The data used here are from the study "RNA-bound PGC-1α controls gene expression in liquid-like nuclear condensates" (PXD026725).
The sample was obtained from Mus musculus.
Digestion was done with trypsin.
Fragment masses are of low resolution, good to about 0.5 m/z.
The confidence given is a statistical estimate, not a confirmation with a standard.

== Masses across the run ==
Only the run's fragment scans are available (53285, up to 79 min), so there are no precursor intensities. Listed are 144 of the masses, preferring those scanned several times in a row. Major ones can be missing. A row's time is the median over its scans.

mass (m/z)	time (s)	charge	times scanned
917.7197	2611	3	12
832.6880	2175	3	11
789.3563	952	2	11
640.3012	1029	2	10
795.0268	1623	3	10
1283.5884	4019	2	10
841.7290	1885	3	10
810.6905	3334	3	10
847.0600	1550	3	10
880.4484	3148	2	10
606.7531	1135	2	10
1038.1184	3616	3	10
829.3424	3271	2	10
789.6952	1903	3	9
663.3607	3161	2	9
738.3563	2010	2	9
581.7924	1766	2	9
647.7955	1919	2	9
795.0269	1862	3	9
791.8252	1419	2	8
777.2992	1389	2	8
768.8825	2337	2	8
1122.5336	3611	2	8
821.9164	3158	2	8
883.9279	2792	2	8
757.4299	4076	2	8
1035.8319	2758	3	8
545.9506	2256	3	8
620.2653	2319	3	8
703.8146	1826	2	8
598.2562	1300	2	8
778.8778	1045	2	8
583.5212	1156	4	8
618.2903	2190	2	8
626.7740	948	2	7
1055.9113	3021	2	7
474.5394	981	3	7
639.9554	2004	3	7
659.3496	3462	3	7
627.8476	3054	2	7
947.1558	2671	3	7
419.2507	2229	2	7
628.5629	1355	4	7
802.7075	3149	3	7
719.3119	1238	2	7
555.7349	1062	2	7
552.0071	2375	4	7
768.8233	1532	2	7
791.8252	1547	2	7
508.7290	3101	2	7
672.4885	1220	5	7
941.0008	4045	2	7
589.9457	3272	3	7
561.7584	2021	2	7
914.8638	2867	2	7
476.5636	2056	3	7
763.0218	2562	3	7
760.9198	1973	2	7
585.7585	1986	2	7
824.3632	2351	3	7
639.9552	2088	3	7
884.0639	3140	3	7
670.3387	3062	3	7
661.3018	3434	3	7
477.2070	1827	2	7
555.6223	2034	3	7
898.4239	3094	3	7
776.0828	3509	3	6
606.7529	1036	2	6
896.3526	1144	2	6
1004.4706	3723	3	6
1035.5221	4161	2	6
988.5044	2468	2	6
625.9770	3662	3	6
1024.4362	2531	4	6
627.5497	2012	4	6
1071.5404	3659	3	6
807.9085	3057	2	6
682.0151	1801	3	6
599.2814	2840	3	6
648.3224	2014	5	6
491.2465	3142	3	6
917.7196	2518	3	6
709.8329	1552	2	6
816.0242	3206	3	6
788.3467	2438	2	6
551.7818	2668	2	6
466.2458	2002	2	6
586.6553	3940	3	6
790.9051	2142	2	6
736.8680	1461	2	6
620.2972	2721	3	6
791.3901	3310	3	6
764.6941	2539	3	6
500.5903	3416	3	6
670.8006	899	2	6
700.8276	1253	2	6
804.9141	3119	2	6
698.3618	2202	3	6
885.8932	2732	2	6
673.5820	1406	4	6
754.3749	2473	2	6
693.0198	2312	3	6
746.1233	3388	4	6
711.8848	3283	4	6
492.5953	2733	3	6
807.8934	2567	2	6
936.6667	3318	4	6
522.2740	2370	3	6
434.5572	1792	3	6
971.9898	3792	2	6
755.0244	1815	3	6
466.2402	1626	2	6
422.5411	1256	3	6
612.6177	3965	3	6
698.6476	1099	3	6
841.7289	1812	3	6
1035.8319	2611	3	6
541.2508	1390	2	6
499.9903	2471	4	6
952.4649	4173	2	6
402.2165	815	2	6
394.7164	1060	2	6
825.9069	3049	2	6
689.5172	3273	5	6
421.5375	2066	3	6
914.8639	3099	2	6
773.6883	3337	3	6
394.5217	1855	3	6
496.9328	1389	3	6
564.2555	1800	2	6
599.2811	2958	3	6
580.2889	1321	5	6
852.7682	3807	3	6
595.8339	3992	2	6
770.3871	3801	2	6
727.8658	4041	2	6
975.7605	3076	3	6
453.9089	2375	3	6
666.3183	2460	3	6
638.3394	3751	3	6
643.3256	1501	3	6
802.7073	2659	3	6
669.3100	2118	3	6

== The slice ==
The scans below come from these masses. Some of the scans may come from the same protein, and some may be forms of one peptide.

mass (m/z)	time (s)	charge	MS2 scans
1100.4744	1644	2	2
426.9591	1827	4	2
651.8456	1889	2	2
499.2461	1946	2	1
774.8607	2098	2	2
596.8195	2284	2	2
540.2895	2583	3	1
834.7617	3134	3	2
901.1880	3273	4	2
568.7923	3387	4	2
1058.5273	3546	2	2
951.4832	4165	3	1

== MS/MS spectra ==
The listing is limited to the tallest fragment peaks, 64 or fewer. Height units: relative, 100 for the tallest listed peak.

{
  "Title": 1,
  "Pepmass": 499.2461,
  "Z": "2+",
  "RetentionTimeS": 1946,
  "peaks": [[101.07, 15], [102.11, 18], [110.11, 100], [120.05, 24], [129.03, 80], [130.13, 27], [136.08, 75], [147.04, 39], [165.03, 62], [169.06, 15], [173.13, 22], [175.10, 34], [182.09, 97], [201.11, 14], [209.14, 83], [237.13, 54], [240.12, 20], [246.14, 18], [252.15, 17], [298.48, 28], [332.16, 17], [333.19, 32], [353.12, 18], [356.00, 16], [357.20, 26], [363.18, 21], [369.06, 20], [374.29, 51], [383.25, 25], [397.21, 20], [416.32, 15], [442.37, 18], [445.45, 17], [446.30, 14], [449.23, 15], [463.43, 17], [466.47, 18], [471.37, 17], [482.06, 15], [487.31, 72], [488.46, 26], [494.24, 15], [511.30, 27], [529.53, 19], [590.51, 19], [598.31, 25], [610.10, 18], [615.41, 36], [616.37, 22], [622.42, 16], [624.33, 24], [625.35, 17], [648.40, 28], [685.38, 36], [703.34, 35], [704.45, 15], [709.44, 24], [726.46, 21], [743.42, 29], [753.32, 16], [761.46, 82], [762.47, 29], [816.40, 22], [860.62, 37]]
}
Best candidate: not identified

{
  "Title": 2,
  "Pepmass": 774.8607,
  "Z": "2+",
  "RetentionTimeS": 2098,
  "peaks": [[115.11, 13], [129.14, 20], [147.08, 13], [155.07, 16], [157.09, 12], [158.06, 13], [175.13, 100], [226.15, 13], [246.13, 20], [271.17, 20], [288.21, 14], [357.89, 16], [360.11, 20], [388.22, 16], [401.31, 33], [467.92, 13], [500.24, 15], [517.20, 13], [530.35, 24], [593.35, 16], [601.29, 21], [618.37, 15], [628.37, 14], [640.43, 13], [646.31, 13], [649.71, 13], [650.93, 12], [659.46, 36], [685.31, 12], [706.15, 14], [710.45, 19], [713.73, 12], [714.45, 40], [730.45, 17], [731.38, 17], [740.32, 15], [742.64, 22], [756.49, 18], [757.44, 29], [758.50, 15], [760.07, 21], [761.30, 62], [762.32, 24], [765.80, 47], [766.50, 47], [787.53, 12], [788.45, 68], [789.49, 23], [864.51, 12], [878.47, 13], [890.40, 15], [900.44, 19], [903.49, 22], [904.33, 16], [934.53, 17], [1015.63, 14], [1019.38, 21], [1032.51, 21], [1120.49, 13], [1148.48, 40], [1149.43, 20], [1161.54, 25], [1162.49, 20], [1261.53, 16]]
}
Best candidate: SSGREEDEEELLR
Confidence in the match: 0.99
Protein: Actin-binding LIM protein 1 (Ablim1, Q8K4G5)
Labelled peaks: y1 or b2 = 175.13 | y6 = 788.45 | b7 = 761.30 | precursor-H2O^2 = 765.80 | b10 = 1148.48 | y5 or y10^2 = 659.46 | y3 = 401.31 | y9 = 1161.54 | b7 isotope = 762.32 | y4 = 530.35 | y6 isotope = 789.49 | y7 = 903.49 | y8 = 1032.51 | b9 = 1019.38 | y2-NH3 = 271.17 | y9 isotope = 1162.49 | b10 isotope = 1149.43 | y12^2 = 731.38 | b4 = 388.22 | y7 isotope = 904.33 | b11 = 1261.53 | b5-NH3 = 500.24 | b8 = 890.40 | b6-H2O = 628.37 | y2 = 288.21 | b5 = 517.20 | a2 = 147.08 | b6 = 646.31 | a10 = 1120.49 | y1-NH3 or b2-NH3 = 158.06 | b2-H2O or y1-H2O = 157.09

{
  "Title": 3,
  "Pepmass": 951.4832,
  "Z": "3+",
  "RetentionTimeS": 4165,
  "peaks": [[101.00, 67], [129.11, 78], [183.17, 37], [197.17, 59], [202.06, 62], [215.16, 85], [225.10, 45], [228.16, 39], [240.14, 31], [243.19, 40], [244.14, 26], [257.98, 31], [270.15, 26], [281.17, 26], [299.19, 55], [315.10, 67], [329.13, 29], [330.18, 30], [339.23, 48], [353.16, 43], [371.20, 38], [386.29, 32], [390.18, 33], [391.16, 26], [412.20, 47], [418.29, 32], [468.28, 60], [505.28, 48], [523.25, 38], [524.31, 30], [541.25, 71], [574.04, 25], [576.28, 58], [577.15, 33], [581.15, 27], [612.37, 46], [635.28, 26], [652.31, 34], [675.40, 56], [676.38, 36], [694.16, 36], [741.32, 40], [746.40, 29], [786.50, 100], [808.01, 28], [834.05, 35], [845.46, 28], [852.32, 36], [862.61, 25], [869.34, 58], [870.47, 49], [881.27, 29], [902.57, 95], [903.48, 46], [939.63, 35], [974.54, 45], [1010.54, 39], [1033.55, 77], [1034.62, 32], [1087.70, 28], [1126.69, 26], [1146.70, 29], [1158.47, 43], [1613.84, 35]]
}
Best candidate: ELQPSNLEAEQPLQEIMGAVVADKDK
Confidence in the match: 0.90
Protein: BAG family molecular chaperone regulator 3 (Bag3, Q9JLV1)
Labelled peaks: y9 = 902.57 | a2 = 215.16 | y1-H2O = 129.11 | y10 = 1033.55 | b4 = 468.28 | y5 = 576.28 | y6 = 675.40 | y4 = 505.28 | y9 isotope = 903.48 | b2-H2O = 225.10 | b3-H2O = 353.16 | b2 = 243.19 | b3 = 371.20 | y15 = 1613.84 | b6-NH3 = 652.31 | y3 = 390.18 | y10 isotope = 1034.62 | y11 = 1146.70 | y8 = 845.46 | y11^2 = 574.04 | y16-H2O^2 = 862.61

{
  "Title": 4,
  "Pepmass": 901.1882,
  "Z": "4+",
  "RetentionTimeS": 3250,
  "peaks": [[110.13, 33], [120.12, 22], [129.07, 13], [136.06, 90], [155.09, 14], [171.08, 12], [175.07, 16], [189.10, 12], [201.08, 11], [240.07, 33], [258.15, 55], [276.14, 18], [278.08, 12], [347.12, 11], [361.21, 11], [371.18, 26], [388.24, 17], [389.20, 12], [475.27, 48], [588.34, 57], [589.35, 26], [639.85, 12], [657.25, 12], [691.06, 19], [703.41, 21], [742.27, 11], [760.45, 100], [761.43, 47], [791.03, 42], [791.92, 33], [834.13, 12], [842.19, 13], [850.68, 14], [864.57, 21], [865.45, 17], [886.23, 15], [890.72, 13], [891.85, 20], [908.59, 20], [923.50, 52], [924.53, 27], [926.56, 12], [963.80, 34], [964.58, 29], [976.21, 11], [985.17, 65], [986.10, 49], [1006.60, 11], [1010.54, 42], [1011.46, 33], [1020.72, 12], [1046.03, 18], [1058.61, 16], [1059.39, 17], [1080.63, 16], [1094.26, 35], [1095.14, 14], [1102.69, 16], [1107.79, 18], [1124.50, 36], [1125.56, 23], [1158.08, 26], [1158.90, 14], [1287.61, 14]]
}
Best candidate: TSSLPGYGKN(+0.98)GLHRPVSTDFAQYNSYGDISGGVR
Confidence in the match: 0.85
Protein: Actin-binding LIM protein 1 (Ablim1, Q8K4G5)
Labelled peaks: y8 = 760.45 | immonium Y = 136.06 | b19^2 = 985.17 | y6 = 588.34 | b3-H2O = 258.15 | y9 = 923.50 | y5 = 475.27 | y8 isotope = 761.43 | y10 = 1010.54 | y11 = 1124.50 | b21^2 = 1094.26 | y10 isotope = 1011.46 | immonium H = 110.13 | y9 isotope = 924.53 | y6 isotope = 589.35 | b4-H2O or y4-NH3 = 371.18 | b22^2 = 1158.08 | y11 isotope = 1125.56 | immonium F = 120.12 | y7 = 703.41 | b3 = 276.14 | y4 = 388.24 | y1 = 175.07 | y12 = 1287.61 | b2-H2O = 171.08 | y28^3 = 1020.72 | b2 = 189.10 | b13^2 or b19^3 = 657.25 | a4 = 361.21 | b10 = 1006.60 | b19-H2O^2 = 976.21

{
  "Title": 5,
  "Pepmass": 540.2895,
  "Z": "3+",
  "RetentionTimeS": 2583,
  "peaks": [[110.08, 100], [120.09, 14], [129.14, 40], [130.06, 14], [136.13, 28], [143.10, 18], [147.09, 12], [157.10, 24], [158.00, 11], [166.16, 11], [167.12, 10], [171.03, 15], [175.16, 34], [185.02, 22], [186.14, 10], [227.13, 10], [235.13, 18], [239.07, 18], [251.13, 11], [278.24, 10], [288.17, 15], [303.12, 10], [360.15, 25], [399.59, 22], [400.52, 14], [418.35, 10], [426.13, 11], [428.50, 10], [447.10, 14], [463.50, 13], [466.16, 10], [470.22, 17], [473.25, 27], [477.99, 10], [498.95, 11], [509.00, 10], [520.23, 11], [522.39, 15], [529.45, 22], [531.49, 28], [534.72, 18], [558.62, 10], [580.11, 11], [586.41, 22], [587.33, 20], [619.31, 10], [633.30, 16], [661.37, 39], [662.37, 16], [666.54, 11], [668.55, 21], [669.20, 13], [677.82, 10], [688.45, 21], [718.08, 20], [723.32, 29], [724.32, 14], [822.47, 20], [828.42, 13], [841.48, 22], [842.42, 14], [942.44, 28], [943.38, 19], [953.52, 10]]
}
Best candidate: IAVYDDNNKLIGQR
Confidence in the match: 0.99
Protein: 1-phosphatidylinositol 4,5-bisphosphate phosphodiesterase (Plcb4, Q91UZ1)
Labelled peaks: y1 = 175.16 | y8 = 942.44 | immonium Y = 136.13 | y4 = 473.25 | y3 = 360.15 | a2 or y1-H2O = 157.10 | y9^2 = 529.45 | y5 = 586.41 | b2 = 185.02 | y11^2 = 668.55 | y12^2 = 718.08 | y8 isotope = 943.38 | b4 = 447.10 | y7 = 828.42 | y2 = 303.12

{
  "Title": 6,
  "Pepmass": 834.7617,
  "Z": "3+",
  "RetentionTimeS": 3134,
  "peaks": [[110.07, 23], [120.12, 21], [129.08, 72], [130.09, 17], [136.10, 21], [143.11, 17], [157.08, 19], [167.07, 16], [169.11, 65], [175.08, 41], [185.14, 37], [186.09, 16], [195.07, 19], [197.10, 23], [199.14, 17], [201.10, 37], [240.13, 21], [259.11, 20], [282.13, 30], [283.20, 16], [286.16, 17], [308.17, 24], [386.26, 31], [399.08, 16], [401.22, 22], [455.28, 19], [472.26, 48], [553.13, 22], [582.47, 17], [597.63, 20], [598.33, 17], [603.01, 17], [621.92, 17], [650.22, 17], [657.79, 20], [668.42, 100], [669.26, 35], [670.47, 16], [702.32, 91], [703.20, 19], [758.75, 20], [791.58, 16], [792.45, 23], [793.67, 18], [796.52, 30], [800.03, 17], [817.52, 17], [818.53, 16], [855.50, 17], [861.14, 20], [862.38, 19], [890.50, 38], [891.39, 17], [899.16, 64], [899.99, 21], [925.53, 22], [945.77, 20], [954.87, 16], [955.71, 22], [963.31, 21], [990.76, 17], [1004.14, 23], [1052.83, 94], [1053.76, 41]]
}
Best candidate: TTPVPPLPNASNVC(+57.02)EEKPVPAER
Confidence in the match: 0.99
Protein: B-cell linker protein (Blnk, Q9QUN3)
Labelled peaks: y6 = 668.42 | y19^2 = 1052.83 | y19^3 = 702.32 | y16^2 = 899.16 | y4 = 472.26 | y1 or a2 = 175.08 | b2-H2O = 185.14 | y6 isotope = 669.26 | y7 = 796.52 | b3-H2O = 282.13 | y18^2 = 1004.14 | y17^2 = 955.71 | y8 = 925.53 | y1-H2O = 157.08 | y4-NH3 = 455.28 | y2-H2O or y5^2 = 286.16

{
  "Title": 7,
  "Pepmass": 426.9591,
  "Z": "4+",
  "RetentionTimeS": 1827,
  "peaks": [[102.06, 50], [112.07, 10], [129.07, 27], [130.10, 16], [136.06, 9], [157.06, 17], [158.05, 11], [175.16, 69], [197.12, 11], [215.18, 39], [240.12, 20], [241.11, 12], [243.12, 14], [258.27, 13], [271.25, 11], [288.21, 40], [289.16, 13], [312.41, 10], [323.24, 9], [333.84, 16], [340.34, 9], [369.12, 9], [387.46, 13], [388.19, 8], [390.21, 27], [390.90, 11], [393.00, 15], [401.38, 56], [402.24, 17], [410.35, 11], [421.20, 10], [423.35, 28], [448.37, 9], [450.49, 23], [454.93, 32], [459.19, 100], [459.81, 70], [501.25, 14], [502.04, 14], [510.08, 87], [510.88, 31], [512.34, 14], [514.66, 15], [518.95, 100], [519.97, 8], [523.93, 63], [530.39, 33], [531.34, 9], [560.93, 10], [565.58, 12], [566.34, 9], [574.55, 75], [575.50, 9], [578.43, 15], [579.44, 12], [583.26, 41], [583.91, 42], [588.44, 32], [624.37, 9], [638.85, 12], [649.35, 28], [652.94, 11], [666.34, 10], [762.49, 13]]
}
Against scan 2, the neutral mass is about 156.10 Da heavier. The peaks in common include scan 2's y2, y3 and y4.
Best candidate: RSSGREEDEEELLR
Confidence in the match: 0.99
Protein: Actin-binding LIM protein 1 (Ablim1, Q8K4G5)
Labelled peaks: b8^2 or y11^3 = 459.19 | y1 = 175.16 | b9^2 = 523.93 | y3 = 401.38 | y2 = 288.21 | y4 = 530.39 | b10^2 = 588.44 | a1 = 129.07 | y3 isotope = 402.24 | y4-H2O = 512.34 | b11^2 = 652.94 | y2-NH3 = 271.25 | y4 isotope = 531.34 | b4 = 388.19

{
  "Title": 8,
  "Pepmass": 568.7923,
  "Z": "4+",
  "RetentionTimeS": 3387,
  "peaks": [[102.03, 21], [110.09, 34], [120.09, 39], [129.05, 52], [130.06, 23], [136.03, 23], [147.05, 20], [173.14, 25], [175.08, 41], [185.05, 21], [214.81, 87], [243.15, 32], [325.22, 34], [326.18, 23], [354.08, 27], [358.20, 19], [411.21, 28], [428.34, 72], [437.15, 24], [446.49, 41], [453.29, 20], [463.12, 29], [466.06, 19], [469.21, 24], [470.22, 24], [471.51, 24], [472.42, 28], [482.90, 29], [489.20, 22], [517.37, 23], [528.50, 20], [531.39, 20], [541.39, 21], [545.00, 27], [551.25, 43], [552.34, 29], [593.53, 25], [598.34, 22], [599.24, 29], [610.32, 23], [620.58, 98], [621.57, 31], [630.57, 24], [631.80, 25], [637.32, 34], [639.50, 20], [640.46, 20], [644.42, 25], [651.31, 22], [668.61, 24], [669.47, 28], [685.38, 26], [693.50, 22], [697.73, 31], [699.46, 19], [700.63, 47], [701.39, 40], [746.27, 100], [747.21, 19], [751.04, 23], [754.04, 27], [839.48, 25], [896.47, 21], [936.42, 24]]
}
Best candidate: IETDHWPGPPSLAAVGTDPRR
Confidence in the match: 0.99
Protein: Actin-binding LIM protein 1 (Ablim1, Q8K4G5)
Labelled peaks: y15^2 = 746.27 | y12^2 = 620.58 | y3^2 = 214.81 | y3 = 428.34 | y13^3 = 446.49 | y1 = 175.08 | immonium H = 110.09 | b2 = 243.15 | y14^2 = 697.73 | y5 = 644.42 | b8 = 936.42 | b9^2 = 517.37 | y10^2 = 528.50

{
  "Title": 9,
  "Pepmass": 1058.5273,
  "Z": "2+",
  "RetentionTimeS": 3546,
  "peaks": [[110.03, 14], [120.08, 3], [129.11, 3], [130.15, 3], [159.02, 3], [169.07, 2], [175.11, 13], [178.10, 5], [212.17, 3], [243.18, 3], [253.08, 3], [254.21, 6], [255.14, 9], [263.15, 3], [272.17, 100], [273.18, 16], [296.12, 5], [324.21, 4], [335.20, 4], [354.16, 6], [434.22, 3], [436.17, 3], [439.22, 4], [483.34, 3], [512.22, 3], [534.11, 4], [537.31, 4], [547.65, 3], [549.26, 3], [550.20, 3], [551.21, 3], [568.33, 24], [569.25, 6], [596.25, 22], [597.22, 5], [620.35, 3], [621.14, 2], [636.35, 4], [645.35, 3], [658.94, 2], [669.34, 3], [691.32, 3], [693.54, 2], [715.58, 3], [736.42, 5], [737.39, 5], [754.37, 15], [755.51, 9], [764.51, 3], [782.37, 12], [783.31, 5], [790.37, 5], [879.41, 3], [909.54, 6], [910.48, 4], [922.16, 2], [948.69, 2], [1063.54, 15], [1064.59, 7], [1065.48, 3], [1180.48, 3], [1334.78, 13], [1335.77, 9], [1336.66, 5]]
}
Relative to scan 8, this peptide measures about 156.10 Da lighter. Shared peaks include scan 8's b2 and y1. Shifted by that mass: that scan's y3 to 272.17 (y2 here).
Best candidate: IETDHWPGPPSLAAVGTDPR
Confidence in the match: 0.90
Protein: Actin-binding LIM protein 1 (Ablim1, Q8K4G5)
Labelled peaks: y2 = 272.17 | a5 = 568.33 | b5 = 596.25 | a6 = 754.37 | immonium H = 110.03 | y1 = 175.11 | y14 = 1334.78 | b6 = 782.37 | y2-NH3 = 255.14 | y14 isotope = 1335.77 | y2-H2O = 254.21 | b5 isotope = 597.22 | b6 isotope = 783.31 | b7 = 879.41 | b2 = 243.18 | immonium W = 159.02

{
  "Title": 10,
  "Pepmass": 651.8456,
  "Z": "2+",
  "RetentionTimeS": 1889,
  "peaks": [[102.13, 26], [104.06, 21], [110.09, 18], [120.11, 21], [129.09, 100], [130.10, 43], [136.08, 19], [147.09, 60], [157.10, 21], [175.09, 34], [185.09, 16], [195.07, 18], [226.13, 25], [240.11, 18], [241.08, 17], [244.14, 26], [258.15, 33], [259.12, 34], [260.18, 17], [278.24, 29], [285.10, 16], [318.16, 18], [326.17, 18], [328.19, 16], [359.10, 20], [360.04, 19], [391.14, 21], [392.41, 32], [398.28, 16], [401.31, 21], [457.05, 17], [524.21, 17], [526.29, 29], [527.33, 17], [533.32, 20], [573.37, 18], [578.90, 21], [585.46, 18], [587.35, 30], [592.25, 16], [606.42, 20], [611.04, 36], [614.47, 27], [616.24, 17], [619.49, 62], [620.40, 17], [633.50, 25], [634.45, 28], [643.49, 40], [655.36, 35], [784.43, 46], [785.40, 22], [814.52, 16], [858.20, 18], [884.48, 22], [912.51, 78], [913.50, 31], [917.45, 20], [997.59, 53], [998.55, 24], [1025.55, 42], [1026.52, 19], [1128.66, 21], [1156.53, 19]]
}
Best candidate: RQLQEEQLMK
Confidence in the match: 0.99
Protein: Actin-binding LIM protein 1 (Ablim1, Q8K4G5)
Labelled peaks: a1 = 129.09 | b7 = 912.51 | y1 = 147.09 | b6 = 784.43 | b8 = 1025.55 | b5 = 655.36 | b7 isotope = 913.50 | y2 = 278.24 | b4 = 526.29 | b6 isotope = 785.40 | a7 = 884.48 | immonium M = 104.06 | y3 = 391.14 | b9 = 1156.53 | b8 isotope = 1026.52 | b2 = 285.10 | b3 = 398.28 | b5^2 = 328.19

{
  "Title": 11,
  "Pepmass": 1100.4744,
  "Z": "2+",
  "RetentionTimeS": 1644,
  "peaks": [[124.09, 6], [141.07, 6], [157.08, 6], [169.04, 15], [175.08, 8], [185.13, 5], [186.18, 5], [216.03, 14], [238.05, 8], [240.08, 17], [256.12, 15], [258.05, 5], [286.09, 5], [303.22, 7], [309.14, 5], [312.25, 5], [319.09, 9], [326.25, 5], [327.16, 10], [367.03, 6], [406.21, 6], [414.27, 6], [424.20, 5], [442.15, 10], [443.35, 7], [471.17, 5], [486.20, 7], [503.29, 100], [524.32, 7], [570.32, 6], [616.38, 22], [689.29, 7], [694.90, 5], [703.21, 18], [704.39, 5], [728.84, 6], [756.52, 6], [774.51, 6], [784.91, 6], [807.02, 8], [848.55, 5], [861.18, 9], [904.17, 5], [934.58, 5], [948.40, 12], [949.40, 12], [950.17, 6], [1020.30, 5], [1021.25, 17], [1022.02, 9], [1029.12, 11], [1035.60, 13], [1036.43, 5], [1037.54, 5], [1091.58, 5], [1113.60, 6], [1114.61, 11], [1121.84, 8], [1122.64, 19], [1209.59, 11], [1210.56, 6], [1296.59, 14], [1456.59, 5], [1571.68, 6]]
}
Best candidate: SQSPAASDC(+57.02)SSSSSSASLPSSGR
Confidence in the match: 0.99
Protein: BAG family molecular chaperone regulator 3 (Bag3, Q9JLV1)
Labelled peaks: y5 = 503.29 | y6 = 616.38 | y12 = 1122.64 | y7 = 703.21 | b2 = 216.03 | y14 = 1296.59 | y11 = 1035.60 | y20^2 = 949.40 | y10 = 948.40 | y13 = 1209.59 | y9 = 861.18 | y3 = 319.09 | y1 = 175.08 | b3 = 303.22 | y5-NH3 = 486.20 | b6-H2O = 524.32 | y1-H2O = 157.08 | y8 = 774.51 | y4 = 406.21 | y15^2 = 728.84 | y8-H2O = 756.52 | y13 isotope = 1210.56 | y16 = 1571.68 | b9 = 904.17 | y7 isotope = 704.39 | y15 = 1456.59 | b5 = 471.17 | y11 isotope = 1036.43 | precursor-H2O^2 = 1091.58 | b3-NH3 = 286.09

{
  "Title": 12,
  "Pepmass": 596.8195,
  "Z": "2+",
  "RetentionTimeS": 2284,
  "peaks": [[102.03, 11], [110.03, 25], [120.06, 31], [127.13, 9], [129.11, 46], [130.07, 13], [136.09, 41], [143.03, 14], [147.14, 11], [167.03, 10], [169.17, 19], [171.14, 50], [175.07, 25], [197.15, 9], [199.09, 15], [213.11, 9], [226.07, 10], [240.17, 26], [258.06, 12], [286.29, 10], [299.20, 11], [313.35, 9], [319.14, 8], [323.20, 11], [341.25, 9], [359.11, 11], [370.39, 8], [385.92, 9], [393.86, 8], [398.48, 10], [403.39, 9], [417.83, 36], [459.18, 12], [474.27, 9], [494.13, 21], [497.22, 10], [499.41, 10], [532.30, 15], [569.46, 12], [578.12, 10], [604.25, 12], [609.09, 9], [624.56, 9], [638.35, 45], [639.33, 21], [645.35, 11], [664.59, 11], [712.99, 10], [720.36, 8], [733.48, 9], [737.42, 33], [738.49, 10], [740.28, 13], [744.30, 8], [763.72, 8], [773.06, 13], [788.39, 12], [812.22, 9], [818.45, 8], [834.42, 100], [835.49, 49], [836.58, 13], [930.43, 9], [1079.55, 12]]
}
Best candidate: DKDPKYSALR
Confidence in the match: 0.95
Protein: Transmembrane protein 205 (Tmem205, Q91XE8)
Labelled peaks: y7 = 834.42 | y7 isotope = 835.49 | immonium Y = 136.09 | y7^2 or b7^2 = 417.83 | y6 = 737.42 | y1 = 175.07 | b3 or y3 = 359.11 | y6 isotope = 738.49 | b2-H2O = 226.07 | y3-H2O or b3-H2O = 341.25 | y6-NH3 = 720.36

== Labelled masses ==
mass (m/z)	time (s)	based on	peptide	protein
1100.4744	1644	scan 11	SQSPAASDC(+57.02)SSSSSSASLPSSGR	Bag3
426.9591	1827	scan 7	RSSGREEDEEELLR	Ablim1
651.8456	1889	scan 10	RQLQEEQLMK	Ablim1
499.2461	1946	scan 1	unlabelled	-
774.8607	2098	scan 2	SSGREEDEEELLR	Ablim1
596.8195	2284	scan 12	DKDPKYSALR	Tmem205
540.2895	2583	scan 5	IAVYDDNNKLIGQR	Plcb4
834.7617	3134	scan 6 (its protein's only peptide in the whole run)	TTPVPPLPNASNVC(+57.02)EEKPVPAER	Blnk (rests on one peptide)
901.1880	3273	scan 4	TSSLPGYGKN(+0.98)GLHRPVSTDFAQYNSYGDISGGVR	Ablim1
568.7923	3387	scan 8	IETDHWPGPPSLAAVGTDPRR	Ablim1
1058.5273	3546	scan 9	IETDHWPGPPSLAAVGTDPR	Ablim1
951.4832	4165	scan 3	ELQPSNLEAEQPLQEIMGAVVADKDK	Bag3

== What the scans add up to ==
- Scans 2, 4, 7, 8, 9 and 10: 6 peptides of Actin-binding LIM protein 1 (Ablim1, Q8K4G5). These scans cover residues 648-682, 684-693 and 736-769 of its 861 residues.
- Scans 3 and 11: 2 peptides of BAG family molecular chaperone regulator 3 (Bag3, Q9JLV1). These scans cover residues 177-199 and 514-539 of its 577 residues.